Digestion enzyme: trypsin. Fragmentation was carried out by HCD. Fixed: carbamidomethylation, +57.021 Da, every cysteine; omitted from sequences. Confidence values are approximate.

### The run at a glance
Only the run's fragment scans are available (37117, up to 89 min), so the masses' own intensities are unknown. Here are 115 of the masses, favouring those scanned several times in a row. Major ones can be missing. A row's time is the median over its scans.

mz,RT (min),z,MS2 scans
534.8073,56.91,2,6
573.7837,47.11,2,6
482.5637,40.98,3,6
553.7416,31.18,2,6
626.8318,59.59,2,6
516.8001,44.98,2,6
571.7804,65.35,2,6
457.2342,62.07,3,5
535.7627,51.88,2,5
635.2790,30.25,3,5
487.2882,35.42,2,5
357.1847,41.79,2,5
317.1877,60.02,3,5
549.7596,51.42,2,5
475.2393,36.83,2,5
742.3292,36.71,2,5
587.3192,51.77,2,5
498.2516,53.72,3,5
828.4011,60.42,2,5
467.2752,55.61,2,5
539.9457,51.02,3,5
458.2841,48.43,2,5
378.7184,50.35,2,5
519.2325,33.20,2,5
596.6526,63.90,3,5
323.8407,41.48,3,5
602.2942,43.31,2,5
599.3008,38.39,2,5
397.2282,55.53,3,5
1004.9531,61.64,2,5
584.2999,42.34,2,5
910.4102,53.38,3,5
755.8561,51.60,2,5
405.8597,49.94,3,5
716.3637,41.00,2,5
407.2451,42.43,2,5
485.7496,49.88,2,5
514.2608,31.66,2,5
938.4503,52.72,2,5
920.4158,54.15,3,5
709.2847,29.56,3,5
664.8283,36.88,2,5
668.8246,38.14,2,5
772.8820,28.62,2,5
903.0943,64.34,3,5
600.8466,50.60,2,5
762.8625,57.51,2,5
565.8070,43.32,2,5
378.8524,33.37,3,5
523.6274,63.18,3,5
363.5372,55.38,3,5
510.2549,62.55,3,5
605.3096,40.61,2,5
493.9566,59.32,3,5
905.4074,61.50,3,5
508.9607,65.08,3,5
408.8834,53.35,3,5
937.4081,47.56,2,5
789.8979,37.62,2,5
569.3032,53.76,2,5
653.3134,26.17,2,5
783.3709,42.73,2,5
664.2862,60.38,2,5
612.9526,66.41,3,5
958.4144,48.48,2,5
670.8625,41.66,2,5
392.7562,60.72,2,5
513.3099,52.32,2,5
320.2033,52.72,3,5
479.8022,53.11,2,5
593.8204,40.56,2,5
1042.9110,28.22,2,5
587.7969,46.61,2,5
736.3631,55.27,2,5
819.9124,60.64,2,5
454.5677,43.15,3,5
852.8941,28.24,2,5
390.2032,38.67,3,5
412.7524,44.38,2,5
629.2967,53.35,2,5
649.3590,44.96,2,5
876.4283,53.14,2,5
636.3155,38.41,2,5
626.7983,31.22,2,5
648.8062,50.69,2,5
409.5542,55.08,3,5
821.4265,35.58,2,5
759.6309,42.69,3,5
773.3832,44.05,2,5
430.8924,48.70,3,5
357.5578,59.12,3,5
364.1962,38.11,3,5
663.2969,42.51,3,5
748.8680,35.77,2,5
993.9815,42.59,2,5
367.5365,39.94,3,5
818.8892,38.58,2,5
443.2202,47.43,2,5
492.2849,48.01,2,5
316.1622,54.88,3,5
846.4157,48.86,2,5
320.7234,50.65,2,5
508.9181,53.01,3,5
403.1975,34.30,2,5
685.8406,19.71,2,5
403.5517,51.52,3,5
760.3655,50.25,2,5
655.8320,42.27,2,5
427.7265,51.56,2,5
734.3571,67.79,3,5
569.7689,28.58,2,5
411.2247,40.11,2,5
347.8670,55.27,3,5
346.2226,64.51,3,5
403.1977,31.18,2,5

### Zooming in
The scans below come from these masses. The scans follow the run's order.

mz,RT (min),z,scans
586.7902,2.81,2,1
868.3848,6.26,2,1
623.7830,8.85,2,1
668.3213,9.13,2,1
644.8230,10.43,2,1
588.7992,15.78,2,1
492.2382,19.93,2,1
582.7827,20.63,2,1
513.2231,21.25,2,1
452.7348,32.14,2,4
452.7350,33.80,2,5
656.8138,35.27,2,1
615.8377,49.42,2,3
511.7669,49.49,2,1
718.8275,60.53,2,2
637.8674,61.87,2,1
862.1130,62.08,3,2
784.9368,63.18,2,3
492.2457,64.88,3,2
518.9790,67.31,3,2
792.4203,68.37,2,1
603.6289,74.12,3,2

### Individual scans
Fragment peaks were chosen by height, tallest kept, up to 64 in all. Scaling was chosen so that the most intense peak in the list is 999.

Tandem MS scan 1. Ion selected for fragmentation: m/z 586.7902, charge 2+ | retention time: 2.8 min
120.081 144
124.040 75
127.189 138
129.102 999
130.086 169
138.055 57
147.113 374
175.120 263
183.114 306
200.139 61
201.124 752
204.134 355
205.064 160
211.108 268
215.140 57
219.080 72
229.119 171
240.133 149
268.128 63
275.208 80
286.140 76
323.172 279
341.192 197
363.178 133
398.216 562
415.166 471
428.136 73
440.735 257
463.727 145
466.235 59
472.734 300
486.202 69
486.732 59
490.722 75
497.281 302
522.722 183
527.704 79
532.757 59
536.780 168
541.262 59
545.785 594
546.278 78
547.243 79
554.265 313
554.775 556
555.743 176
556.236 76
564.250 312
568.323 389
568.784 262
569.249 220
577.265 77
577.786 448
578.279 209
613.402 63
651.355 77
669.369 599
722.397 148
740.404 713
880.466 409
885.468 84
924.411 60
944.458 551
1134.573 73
Peptide: EVGM(+15.99)ATAVGHGK
Probability: 0.99
Fragment assignments: 129.102: y1-H2O | 130.086: y1-NH3 | 147.113: y1 | 201.124: a2 | 204.134: y2 | 205.064: internal GM(+15.99) | 211.108: b2-H2O | 219.080: internal M(+15.99)A | 229.119: b2 | 268.128: b3-H2O | 286.140: b3 | 341.192: y3 | 398.216: y4 | 415.166: b4-H2O | 440.735: y10-CH4SO++ | 463.727: y10-H2O++ | 472.734: y10++ | 486.202: b5-H2O | 497.281: y5 | 541.262: b6-CH4SO | 568.323: y6 | 577.786: precursor-H2O++ | 578.279: precursor-NH3++ | 651.355: y7-H2O | 669.369: y7 | 722.397: y8-H2O | 740.404: y8 | 880.466: y10-CH4SO | 944.458: y10

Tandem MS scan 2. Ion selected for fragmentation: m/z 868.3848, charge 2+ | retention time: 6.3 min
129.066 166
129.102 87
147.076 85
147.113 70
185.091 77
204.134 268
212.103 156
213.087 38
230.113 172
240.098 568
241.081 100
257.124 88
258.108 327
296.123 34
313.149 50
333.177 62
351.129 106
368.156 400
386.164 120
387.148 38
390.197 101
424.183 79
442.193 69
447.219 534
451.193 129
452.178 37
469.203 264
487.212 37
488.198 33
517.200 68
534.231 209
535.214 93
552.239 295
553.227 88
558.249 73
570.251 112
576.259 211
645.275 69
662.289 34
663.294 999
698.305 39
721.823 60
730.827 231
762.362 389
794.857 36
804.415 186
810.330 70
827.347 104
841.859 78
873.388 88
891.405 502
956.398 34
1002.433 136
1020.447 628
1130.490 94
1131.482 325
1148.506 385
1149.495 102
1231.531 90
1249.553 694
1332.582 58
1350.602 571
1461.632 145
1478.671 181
Peptide: EQQTTQEEVSEGGEGK
Probability: 0.99
Fragment assignments: 129.102: y1-H2O | 147.113: y1 | 204.134: y2 | 230.113: a2 | 240.098: b2-H2O | 241.081: b2-NH3 | 257.124: internal QQ | 258.108: b2 | 333.177: y3 | 368.156: b3-H2O | 386.164: b3 | 387.148: internal QEE | 390.197: y4 | 447.219: y5 | 469.203: b4-H2O | 487.212: b4 | 488.198: internal TQEE | 558.249: y6-H2O | 570.251: b5-H2O | 576.259: y6 | 663.294: y7 | 698.305: b6-H2O | 730.827: y14-H2O++ | 762.362: y8 | 794.857: y15-H2O++ | 827.347: b7-H2O | 873.388: y9-H2O | 891.405: y9 | 956.398: b8-H2O | 1002.433: y10-H2O | 1020.447: y10 | 1130.490: y11-H2O | 1131.482: y11-NH3 | 1148.506: y11 | 1249.553: y12 | 1332.582: y13-H2O | 1350.602: y13 | 1461.632: y14-NH3 | 1478.671: y14

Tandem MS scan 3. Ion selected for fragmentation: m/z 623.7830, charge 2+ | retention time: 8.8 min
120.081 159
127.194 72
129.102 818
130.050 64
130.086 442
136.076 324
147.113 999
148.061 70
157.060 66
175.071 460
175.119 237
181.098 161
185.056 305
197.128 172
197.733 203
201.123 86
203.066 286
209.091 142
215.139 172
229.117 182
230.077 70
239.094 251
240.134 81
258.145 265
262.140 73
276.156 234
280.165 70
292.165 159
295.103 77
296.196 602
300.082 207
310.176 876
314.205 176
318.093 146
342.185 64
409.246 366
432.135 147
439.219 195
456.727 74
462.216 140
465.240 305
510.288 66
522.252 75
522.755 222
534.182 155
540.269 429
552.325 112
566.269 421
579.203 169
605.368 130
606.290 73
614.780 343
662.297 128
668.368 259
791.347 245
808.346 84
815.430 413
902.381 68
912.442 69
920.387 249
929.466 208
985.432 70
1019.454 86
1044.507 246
Peptide: DSDNFKTYEK
Probability: 0.99
Fragment assignments: 120.081: imm F | 129.102: y1-H2O | 130.086: y1-NH3 | 136.076: imm Y | 147.113: y1 | 175.071: a2 | 185.056: b2-H2O | 203.066: b2 | 230.077: internal DN | 258.145: y2-H2O | 276.156: y2 | 300.082: b3-H2O | 318.093: b3 | 432.135: b4 | 439.219: y3 | 456.727: y7-NH3++ | 465.240: y7++ | 522.252: y4-H2O | 522.755: y8++ | 540.269: y4 | 566.269: y9++ | 579.203: b5 | 614.780: precursor-H2O++ | 668.368: y5 | 808.346: b7 | 815.430: y6 | 912.442: y7-NH3 | 929.466: y7 | 1044.507: y8

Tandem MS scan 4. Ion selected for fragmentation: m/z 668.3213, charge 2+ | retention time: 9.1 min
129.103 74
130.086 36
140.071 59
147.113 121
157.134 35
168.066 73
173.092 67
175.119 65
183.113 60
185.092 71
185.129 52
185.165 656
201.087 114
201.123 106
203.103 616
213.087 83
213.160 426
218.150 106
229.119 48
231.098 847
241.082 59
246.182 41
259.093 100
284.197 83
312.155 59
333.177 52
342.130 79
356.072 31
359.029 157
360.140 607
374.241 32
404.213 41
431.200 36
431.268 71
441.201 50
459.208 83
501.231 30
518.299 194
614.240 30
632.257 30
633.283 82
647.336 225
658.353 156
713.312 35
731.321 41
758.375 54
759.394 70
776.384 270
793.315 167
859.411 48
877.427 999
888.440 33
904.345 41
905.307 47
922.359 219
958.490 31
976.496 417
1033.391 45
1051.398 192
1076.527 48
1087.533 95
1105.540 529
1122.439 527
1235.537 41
Peptide: TEEVTEESGGAVK
Probability: 0.99
Fragment assignments: 129.103: y1-H2O | 130.086: y1-NH3 | 147.113: y1 | 183.113: internal VT-H2O | 201.123: internal VT | 203.103: a2 | 213.087: b2-H2O | 229.119: internal EV | 231.098: b2 | 241.082: internal EE-H2O | 246.182: y2 | 259.093: internal EE | 342.130: b3-H2O | 360.140: b3 | 374.241: y4 | 441.201: b4-H2O | 459.208: b4 | 518.299: y6 | 647.336: y7 | 758.375: y8-H2O | 776.384: y8 | 859.411: y9-H2O | 877.427: y9 | 958.490: y10-H2O | 976.496: y10 | 1087.533: y11-H2O | 1105.540: y11

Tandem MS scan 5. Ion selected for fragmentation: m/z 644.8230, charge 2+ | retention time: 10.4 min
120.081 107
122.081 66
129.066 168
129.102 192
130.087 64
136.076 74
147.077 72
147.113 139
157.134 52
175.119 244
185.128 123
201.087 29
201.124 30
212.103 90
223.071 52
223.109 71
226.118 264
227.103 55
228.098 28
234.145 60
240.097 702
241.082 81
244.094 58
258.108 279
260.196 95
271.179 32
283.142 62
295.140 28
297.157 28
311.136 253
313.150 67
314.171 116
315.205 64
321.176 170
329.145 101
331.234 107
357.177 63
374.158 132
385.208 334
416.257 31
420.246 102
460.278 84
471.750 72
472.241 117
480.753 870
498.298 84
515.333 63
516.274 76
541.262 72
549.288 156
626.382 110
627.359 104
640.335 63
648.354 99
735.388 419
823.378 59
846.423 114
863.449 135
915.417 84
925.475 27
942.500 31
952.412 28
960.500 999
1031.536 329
Peptide: EQAPQSVEVSSK
Probability: 0.99
Fragment assignments: 129.102: y1-H2O | 130.087: y1-NH3 | 147.113: y1 | 226.118: internal PQ | 234.145: y2 | 240.097: b2-H2O | 241.082: b2-NH3 | 258.108: b2 | 295.140: internal PQS-H2O | 297.157: internal QAP | 311.136: b3-H2O | 313.150: internal PQS | 321.176: y3 | 329.145: b3 | 420.246: y4 | 471.750: y9-H2O++ | 472.241: y9-NH3++ | 480.753: y9++ | 516.274: y10++ | 541.262: internal PQSVE | 549.288: y5 | 648.354: y6 | 735.388: y7 | 846.423: y8-NH3 | 863.449: y8 | 960.500: y9 | 1031.536: y10

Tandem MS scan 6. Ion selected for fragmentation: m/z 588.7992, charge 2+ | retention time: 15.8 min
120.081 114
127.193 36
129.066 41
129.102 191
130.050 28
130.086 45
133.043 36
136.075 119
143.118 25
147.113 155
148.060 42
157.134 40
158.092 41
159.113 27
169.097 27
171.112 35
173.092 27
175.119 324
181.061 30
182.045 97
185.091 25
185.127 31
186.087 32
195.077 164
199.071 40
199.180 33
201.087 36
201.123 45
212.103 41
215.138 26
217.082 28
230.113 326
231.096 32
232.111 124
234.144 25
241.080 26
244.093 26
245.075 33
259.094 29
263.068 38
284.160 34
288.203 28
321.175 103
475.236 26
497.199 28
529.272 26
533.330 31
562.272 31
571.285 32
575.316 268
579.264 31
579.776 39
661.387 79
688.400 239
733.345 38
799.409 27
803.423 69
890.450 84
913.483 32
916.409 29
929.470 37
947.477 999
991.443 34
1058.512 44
Peptide: TQGSDIGLTER
Probability: 0.98
Fragment assignments: 143.118: internal IG-CO | 158.092: y1-NH3 | 171.112: internal IG | 175.119: y1 | 186.087: internal QG | 212.103: b2-H2O | 215.138: internal LT | 230.113: b2 | 231.096: internal TE | 529.272: y10-H2O++ | 575.316: y5 | 688.400: y6 | 803.423: y7 | 890.450: y8 | 929.470: y9-H2O | 947.477: y9 | 1058.512: y10-NH3

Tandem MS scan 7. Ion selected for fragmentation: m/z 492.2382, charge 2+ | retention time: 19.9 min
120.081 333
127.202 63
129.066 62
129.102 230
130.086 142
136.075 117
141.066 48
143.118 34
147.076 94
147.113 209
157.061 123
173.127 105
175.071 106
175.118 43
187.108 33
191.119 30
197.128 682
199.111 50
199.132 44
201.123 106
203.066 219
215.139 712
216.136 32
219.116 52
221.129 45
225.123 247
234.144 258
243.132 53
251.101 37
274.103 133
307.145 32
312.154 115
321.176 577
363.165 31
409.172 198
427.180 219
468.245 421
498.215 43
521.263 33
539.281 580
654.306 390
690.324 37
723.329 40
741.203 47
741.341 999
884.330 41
Peptide: unassigned

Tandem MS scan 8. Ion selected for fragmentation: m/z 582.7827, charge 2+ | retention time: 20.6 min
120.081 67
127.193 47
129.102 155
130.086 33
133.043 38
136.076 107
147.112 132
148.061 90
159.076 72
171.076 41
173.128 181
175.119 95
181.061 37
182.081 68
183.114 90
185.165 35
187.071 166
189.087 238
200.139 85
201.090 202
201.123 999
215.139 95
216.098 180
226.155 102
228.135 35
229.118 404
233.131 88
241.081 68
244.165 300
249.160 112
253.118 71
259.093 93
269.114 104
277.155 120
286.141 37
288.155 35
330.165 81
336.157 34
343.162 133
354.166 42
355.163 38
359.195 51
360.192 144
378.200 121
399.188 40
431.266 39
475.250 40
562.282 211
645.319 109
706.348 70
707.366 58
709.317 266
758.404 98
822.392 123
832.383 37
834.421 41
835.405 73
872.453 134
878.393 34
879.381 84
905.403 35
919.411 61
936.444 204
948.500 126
Peptide: DLNLM(+15.99)SAQEK
Probability: 0.99
Fragment assignments: 129.102: y1-H2O | 130.086: y1-NH3 | 147.112: y1 | 201.123: a2 | 229.118: b2 | 343.162: b3 | 355.163: y6++ | 475.250: y4 | 562.282: y5 | 645.319: y6-CH4SO | 709.317: y6 | 758.404: y7-CH4SO | 919.411: y8-NH3 | 936.444: y8

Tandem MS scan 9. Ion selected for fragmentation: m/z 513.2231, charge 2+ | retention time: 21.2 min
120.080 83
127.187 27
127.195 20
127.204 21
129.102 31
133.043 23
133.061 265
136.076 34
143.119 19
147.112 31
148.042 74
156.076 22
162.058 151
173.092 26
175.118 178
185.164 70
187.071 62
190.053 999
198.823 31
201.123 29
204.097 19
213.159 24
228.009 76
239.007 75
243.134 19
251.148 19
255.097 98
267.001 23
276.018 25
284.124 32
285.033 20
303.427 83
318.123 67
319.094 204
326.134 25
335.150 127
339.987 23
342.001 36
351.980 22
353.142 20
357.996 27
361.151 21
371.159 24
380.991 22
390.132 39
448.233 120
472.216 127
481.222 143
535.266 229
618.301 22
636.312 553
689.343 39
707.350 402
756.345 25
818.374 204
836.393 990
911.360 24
Peptide: (+42.01)-M(+15.99)EATSLCR
Probability: 0.99
Fragment assignments: 133.043: imm C(cam) | 162.058: a1 | 173.092: internal AT | 175.118: y1 | 190.053: b1 | 201.123: internal SL | 255.097: b2-CH4SO | 318.123: y2-NH3 | 319.094: b2 | 326.134: b3-CH4SO | 335.150: y2 | 361.151: internal SLC | 390.132: b3 | 448.233: y3 | 481.222: precursor-CH4SO++ | 535.266: y4 | 618.301: y5-H2O | 636.312: y5 | 689.343: y6-H2O | 707.350: y6 | 818.374: y7-H2O | 836.393: y7

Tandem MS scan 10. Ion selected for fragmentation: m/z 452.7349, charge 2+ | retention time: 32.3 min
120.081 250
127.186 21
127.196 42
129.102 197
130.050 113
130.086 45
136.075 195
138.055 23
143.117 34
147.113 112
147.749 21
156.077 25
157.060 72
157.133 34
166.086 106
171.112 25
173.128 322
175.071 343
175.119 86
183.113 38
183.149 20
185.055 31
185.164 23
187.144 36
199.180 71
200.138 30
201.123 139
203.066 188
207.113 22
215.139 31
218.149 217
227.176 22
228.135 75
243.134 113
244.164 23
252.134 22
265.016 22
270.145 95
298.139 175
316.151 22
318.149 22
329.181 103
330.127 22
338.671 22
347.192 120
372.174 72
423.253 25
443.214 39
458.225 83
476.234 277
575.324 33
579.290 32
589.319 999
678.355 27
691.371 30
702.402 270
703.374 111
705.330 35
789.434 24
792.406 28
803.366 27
Peptide: DSILEEAK
Probability: 0.99
Fragment assignments: 129.102: y1-H2O | 130.086: y1-NH3 | 147.113: y1 | 175.071: a2 | 185.055: b2-H2O | 199.180: internal IL-CO | 200.138: y2-H2O | 201.123: y2-NH3 | 203.066: b2 | 215.139: internal LE-CO | 218.149: y2 | 227.176: internal IL | 243.134: internal LE | 298.139: b3-H2O | 316.151: b3 | 329.181: y3-H2O | 330.127: internal EEA | 347.192: y3 | 372.174: internal LEE | 443.214: internal LEEA | 458.225: y4-H2O | 476.234: y4 | 589.319: y5 | 702.402: y6 | 789.434: y7

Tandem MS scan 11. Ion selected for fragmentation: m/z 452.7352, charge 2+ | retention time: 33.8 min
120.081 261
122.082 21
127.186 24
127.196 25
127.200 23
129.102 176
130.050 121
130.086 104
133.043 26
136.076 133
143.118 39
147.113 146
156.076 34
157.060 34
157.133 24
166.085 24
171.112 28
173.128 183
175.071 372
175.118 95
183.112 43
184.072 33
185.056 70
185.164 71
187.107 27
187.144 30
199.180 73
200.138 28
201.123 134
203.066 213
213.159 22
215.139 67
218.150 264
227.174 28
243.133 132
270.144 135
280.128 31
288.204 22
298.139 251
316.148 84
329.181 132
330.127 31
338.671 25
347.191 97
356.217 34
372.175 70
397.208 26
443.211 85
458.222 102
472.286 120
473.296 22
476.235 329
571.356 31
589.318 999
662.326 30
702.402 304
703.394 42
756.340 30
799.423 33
Same precursor as scan 10. Recurring here: that scan's b2, b3, y1, y2, y3, y4, y5 and y6.
Peptide: DSILEEAK
Probability: 0.99
Fragment assignments: 129.102: y1-H2O | 130.086: y1-NH3 | 147.113: y1 | 175.071: a2 | 185.056: b2-H2O | 199.180: internal IL-CO | 200.138: y2-H2O | 201.123: y2-NH3 | 203.066: b2 | 215.139: internal LE-CO | 218.150: y2 | 227.174: internal IL | 243.133: internal LE | 298.139: b3-H2O | 316.148: b3 | 329.181: y3-H2O | 330.127: internal EEA | 347.191: y3 | 356.217: internal ILE | 372.175: internal LEE | 443.211: internal LEEA | 458.222: y4-H2O | 476.235: y4 | 589.318: y5 | 702.402: y6

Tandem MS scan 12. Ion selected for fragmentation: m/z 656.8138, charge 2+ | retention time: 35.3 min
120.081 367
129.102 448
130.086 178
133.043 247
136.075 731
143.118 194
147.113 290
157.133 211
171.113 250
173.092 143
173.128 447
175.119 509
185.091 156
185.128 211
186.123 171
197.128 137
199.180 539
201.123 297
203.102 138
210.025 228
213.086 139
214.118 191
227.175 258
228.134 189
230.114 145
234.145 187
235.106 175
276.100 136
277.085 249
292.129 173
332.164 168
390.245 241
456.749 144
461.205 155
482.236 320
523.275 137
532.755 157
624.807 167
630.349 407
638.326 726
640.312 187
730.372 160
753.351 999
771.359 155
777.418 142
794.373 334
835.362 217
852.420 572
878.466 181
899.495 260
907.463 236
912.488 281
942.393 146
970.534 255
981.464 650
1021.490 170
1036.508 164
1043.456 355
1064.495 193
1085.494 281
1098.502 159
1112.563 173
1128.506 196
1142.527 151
Peptide: LAM(+15.99)EVDGVYGSR
Probability: 0.99
Fragment assignments: 136.075: imm Y | 157.133: a2 | 175.119: y1 | 185.128: b2 | 332.164: b3 | 461.205: b4 | 482.236: y4 | 638.326: y6 | 753.351: y7 | 852.420: y8 | 981.464: y9 | 1064.495: y10-CH4SO | 1128.506: y10

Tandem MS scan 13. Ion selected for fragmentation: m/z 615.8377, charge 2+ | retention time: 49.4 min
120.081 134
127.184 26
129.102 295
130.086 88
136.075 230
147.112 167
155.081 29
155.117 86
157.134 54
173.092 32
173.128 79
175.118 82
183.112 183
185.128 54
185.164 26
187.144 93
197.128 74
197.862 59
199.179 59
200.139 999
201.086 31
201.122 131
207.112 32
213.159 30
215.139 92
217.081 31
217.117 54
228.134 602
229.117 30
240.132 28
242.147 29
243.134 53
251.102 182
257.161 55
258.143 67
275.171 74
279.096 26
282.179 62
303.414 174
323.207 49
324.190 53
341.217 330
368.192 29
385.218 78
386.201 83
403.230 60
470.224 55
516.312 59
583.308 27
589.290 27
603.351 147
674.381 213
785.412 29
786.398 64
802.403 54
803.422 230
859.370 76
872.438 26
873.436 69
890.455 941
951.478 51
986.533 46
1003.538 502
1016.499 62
Peptide: NLISEASLQQK
Probability: 0.99
Fragment assignments: 129.102: y1-H2O | 130.086: y1-NH3 | 147.112: y1 | 173.092: internal EA-CO | 173.128: internal IS-CO | 183.112: internal IS-H2O | 200.139: a2 | 201.086: internal EA | 201.122: internal IS | 217.081: internal SE | 228.134: b2 | 242.147: internal LQ | 257.161: y2-H2O | 258.143: y2-NH3 | 275.171: y2 | 323.207: b3-H2O | 324.190: b3-NH3 | 341.217: b3 | 385.218: y3-H2O | 386.201: y3-NH3 | 403.230: y3 | 516.312: y4 | 674.381: y6 | 785.412: y7-H2O | 786.398: y7-NH3 | 803.422: y7 | 872.438: y8-H2O | 873.436: y8-NH3 | 890.455: y8 | 1003.538: y9

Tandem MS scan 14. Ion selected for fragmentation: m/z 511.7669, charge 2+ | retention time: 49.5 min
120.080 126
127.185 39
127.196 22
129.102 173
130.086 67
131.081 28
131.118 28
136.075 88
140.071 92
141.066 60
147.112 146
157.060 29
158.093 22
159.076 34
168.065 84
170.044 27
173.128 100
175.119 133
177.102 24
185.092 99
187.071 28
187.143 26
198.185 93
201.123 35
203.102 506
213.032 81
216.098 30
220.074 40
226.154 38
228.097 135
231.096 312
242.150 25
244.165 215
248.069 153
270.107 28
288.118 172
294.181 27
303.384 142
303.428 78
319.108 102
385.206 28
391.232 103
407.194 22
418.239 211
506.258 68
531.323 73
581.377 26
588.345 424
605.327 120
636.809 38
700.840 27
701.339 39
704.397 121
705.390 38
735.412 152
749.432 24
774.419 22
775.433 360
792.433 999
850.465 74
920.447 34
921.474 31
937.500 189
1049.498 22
Peptide: TEGFGISGVR
Probability: 0.99
Fragment assignments: 120.080: imm F | 158.093: y1-NH3 | 159.076: internal EG-CO | 173.128: internal IS-CO | 175.119: y1 | 187.071: internal EG | 201.123: internal IS | 203.102: a2 | 231.096: b2 | 270.107: b3-H2O | 288.118: b3 | 418.239: y4 | 531.323: y5 | 588.345: y6 | 735.412: y7 | 774.419: y8-H2O | 792.433: y8 | 921.474: y9

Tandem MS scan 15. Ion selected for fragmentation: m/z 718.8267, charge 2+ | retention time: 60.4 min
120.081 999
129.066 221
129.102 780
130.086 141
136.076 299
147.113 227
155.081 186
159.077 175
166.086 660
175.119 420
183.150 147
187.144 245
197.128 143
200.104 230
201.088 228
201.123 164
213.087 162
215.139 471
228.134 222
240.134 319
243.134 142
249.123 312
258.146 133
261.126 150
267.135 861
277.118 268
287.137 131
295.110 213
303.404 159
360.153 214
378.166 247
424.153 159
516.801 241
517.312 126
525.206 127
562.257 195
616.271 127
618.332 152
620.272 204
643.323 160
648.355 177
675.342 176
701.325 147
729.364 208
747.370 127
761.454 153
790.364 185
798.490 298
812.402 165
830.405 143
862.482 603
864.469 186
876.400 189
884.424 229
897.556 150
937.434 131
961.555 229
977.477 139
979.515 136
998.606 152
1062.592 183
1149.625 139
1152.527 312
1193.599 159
Peptide: no confident match

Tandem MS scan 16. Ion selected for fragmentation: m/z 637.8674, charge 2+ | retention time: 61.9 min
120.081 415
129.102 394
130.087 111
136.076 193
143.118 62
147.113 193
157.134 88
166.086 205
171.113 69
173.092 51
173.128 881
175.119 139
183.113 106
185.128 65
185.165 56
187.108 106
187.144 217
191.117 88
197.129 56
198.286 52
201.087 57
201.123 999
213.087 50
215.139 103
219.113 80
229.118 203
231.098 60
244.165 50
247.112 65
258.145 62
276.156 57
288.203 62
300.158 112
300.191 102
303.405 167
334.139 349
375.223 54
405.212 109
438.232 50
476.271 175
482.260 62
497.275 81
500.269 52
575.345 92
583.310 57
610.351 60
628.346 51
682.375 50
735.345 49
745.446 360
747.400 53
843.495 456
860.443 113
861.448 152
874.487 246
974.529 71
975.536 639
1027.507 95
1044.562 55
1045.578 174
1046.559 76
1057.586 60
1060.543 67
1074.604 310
Peptide: SLVTEGLVTVEK
Probability: 0.99
Fragment assignments: 129.102: y1-H2O | 130.087: y1-NH3 | 143.118: internal GL-CO | 147.113: y1 | 171.113: internal GL | 173.128: a2 | 183.113: b2-H2O | 201.123: b2 | 213.087: internal TE-H2O | 231.098: internal TE | 258.145: y2-H2O | 276.156: y2 | 300.191: b3 | 375.223: y3 | 476.271: y4 | 575.345: y5 | 682.375: b7-H2O | 745.446: y7 | 874.487: y8 | 975.536: y9 | 1057.586: y10-NH3 | 1074.604: y10
Probable second peptide in the scan: VEAINDLLTER, 2+, precursor 636.84. Ions: 175.119: y1 | 229.118: b2 | 300.158: b3 | 405.212: y3 | 860.443: y7 | 1044.562: y9

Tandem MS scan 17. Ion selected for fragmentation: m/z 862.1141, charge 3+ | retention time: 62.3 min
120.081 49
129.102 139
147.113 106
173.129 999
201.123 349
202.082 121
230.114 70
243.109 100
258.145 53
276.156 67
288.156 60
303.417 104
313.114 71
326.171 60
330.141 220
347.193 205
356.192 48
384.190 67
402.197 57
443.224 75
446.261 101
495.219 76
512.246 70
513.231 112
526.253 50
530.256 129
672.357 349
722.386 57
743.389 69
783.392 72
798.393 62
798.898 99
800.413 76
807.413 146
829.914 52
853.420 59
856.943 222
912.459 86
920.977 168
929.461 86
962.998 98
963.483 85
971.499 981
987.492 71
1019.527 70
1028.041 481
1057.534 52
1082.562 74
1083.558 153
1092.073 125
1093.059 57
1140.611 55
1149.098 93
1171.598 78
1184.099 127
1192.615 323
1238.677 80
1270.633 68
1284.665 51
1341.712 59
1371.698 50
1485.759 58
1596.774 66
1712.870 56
Peptide: SISNQITQVQNSLNKEQPEVAEK
Probability: 0.99
Fragment assignments: 129.102: y1-H2O | 147.113: y1 | 173.129: a2 | 201.123: b2 | 202.082: internal SN | 230.114: internal TQ | 243.109: internal NQ | 258.145: y2-H2O | 276.156: y2 | 288.156: b3 | 326.171: internal PEV | 330.141: internal SNQ | 347.193: y3 | 356.192: internal NQI | 384.190: b4-H2O | 402.197: b4 | 443.224: internal ISNQ | 446.261: y4 | 512.246: b5-H2O | 513.231: b5-NH3 | 526.253: internal PEVAE | 530.256: b5 | 672.357: y6 | 743.389: y13++ | 783.392: y7-NH3 | 798.393: y14-H2O++ | 798.898: y14-NH3++ | 800.413: y7 | 807.413: y14++ | 856.943: y15++ | 912.459: y16-NH3++ | 920.977: y16++ | 929.461: y8 | 962.998: y17-NH3++ | 1019.527: y18-NH3++ | 1028.041: y18++ | 1082.562: b10-NH3 | 1083.558: y19-NH3++ | 1092.073: y19++ | 1149.098: y20++ | 1171.598: y10 | 1184.099: y21-NH3++ | 1192.615: y21++ | 1284.665: y11 | 1371.698: y12 | 1485.759: y13 | 1596.774: y14-NH3 | 1712.870: y15

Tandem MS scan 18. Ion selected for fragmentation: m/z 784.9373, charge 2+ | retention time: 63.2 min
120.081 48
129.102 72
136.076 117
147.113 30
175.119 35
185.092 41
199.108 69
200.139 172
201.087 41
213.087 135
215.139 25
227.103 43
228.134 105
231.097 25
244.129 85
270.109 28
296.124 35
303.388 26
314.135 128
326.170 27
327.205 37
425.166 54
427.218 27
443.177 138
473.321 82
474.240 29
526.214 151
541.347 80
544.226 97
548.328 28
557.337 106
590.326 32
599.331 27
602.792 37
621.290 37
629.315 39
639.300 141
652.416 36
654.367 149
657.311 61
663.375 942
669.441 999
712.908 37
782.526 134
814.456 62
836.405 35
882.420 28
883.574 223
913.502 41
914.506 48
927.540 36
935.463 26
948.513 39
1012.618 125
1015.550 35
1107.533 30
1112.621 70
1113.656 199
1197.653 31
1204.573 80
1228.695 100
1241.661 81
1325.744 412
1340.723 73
Peptide: no peptide assigned

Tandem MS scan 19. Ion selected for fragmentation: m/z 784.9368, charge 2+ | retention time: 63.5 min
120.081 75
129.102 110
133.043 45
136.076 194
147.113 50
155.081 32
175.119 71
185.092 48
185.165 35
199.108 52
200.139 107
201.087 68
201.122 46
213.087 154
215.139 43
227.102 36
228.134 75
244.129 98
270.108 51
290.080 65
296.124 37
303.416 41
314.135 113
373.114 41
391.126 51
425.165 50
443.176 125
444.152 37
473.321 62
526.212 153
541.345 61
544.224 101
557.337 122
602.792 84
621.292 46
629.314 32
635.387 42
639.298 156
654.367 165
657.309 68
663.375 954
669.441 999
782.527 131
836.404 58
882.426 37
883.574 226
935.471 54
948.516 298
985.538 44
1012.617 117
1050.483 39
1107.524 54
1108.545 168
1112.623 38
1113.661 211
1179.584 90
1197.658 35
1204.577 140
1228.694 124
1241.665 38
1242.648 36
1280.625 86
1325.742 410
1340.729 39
Peptide: none found

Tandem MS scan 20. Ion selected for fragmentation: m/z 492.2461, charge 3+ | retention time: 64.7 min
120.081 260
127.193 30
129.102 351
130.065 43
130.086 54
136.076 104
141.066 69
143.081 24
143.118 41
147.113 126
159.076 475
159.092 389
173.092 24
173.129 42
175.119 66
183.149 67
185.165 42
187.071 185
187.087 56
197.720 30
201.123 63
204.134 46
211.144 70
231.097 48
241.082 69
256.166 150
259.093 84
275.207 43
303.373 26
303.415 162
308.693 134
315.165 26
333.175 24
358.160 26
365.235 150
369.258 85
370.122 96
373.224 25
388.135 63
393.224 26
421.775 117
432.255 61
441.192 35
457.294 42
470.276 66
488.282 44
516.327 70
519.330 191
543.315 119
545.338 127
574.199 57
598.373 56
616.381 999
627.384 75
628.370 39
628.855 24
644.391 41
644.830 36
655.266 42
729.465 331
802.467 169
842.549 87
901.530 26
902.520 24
Peptide: DAEEEVWPPFKK
Probability: 0.99
Fragment assignments: 120.081: imm F | 129.102: y1-H2O | 130.086: y1-NH3 | 147.113: y1 | 159.076: a2 | 159.092: imm W | 187.071: b2 | 231.097: internal EE-CO | 241.082: internal EE-H2O | 259.093: internal EE | 275.207: y2 | 308.693: y5++ | 358.160: internal EEV | 370.122: internal EEE-H2O | 373.224: internal PFK | 388.135: internal EEE | 393.224: y6-NH3++ | 470.276: internal PPFK | 519.330: y4 | 574.199: b5 | 616.381: y5 | 644.830: y10++ | 802.467: y6 | 901.530: y7
Probable second peptide in the scan: AAILALKER, 2+, precursor 492.81. Ions: 143.081: b2 | 175.119: y1 | 256.166: b3 | 432.255: y3 | 545.338: y4 | 729.465: y6 | 842.549: y7

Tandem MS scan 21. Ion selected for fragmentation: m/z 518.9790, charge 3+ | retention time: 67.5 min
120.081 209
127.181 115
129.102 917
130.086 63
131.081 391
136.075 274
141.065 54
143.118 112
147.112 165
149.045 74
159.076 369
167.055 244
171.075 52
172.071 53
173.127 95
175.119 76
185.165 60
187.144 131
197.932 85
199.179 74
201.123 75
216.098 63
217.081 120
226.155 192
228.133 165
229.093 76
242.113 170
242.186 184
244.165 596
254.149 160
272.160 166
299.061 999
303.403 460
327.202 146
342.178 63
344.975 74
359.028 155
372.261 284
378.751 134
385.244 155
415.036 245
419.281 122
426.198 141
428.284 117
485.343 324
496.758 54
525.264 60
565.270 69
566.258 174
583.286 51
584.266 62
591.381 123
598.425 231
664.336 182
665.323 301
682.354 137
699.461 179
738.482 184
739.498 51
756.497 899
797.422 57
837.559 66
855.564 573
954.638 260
Peptide: GTTNGGLVVGTIIKPK
Probability: 0.99
Fragment assignments: 129.102: y1-H2O | 130.086: y1-NH3 | 131.081: a2 | 141.065: b2-H2O | 147.112: y1 | 159.076: b2 | 172.071: internal NG | 216.098: internal TN | 226.155: y2-H2O | 228.133: internal GGL | 229.093: internal NGG | 242.113: b3-H2O | 242.186: internal IK | 244.165: y2 | 254.149: internal GTI-H2O | 272.160: internal GTI | 327.202: internal GGLV | 342.178: internal NGGL | 372.261: y3 | 378.751: y7++ | 385.244: internal GTII | 419.281: y8-H2O++ | 428.284: y8++ | 485.343: y4 | 583.286: b7-H2O | 584.266: b7-NH3 | 591.381: y12++ | 598.425: y5 | 682.354: b8-H2O | 738.482: y7-H2O | 756.497: y7 | 837.559: y8-H2O | 855.564: y8 | 954.638: y9

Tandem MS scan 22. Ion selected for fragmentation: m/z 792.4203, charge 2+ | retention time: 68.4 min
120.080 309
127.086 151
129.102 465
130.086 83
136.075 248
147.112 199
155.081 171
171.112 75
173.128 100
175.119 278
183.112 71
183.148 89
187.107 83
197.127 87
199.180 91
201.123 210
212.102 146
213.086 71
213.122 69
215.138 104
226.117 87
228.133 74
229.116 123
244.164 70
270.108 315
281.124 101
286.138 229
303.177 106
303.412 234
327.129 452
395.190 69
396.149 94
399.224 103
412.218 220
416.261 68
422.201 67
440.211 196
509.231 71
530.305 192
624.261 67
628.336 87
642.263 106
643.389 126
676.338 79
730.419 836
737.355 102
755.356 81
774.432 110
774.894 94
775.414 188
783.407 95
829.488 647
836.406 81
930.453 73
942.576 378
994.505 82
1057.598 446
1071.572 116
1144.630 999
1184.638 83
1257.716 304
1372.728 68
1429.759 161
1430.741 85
Peptide: GPGDLSDLVSLNIQR
Probability: 0.99
Fragment assignments: 127.086: a2 | 155.081: b2 | 173.128: internal LS-CO | 175.119: y1 | 183.112: internal LS-H2O | 187.107: internal VS | 201.123: internal LS | 212.102: b3 | 228.133: internal LN | 229.116: internal DL | 270.108: internal PGD | 286.138: internal GDL | 303.177: y2 | 327.129: b4 | 412.218: a5 | 416.261: y3 | 422.201: b5-H2O | 440.211: b5 | 509.231: b6-H2O | 530.305: y4 | 624.261: b7-H2O | 643.389: y5 | 730.419: y6 | 755.356: b8 | 829.488: y7 | 836.406: b9-H2O | 942.576: y8 | 1057.598: y9 | 1144.630: y10 | 1257.716: y11 | 1372.728: y12 | 1429.759: y13

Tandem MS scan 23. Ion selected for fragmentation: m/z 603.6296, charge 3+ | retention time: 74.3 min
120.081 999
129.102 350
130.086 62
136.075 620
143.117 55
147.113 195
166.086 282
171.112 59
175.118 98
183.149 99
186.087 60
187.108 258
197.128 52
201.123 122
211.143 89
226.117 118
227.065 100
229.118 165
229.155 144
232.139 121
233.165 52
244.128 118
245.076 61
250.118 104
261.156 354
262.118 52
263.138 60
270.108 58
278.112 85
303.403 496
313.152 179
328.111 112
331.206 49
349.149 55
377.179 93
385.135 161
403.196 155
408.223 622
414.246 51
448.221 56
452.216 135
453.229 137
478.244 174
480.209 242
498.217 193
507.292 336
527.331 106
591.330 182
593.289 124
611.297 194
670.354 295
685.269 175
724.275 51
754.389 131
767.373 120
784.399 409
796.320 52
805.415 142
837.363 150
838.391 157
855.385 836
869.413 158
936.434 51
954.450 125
Peptide: LGPDDIEDVANYVFNK
Probability: 0.99
Fragment assignments: 120.081: imm F | 129.102: y1-H2O | 130.086: y1-NH3 | 136.075: imm Y | 143.117: a2 | 147.113: y1 | 171.112: b2 | 186.087: internal AN | 201.123: internal DI-CO | 227.065: internal ED-H2O | 229.118: internal DI | 244.128: y2-NH3 | 245.076: internal ED | 250.118: internal NY-CO | 261.156: y2 | 262.118: internal FN | 263.138: internal YV | 270.108: internal GPD | 278.112: internal NY | 328.111: internal PDD | 349.149: internal ANY | 377.179: internal NYV | 385.135: internal GPDD | 408.223: y3 | 448.221: internal VANY | 480.209: b5-H2O | 498.217: b5 | 507.292: y4 | 593.289: b6-H2O | 611.297: b6 | 670.354: y5 | 685.269: internal PDDIED | 767.373: y6-NH3 | 784.399: y6 | 837.363: b8-H2O | 936.434: b9-H2O | 954.450: b9

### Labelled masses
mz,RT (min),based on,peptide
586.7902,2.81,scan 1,EVGM(+15.99)ATAVGHGK
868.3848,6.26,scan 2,EQQTTQEEVSEGGEGK
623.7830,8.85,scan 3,DSDNFKTYEK
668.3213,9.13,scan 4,TEEVTEESGGAVK
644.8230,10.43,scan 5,EQAPQSVEVSSK
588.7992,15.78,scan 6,TQGSDIGLTER
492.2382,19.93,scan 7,unknown
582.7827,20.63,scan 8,DLNLM(+15.99)SAQEK
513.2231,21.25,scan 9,(+42.01)-M(+15.99)EATSLCR
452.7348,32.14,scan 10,DSILEEAK
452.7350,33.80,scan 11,DSILEEAK
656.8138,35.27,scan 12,LAM(+15.99)EVDGVYGSR
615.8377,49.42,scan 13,NLISEASLQQK
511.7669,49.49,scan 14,TEGFGISGVR
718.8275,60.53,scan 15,unknown
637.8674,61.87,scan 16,SLVTEGLVTVEK
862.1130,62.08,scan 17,SISNQITQVQNSLNKEQPEVAEK
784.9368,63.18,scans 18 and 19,unknown
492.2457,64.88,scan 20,DAEEEVWPPFKK
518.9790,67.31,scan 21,GTTNGGLVVGTIIKPK
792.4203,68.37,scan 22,GPGDLSDLVSLNIQR
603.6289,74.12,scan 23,LGPDDIEDVANYVFNK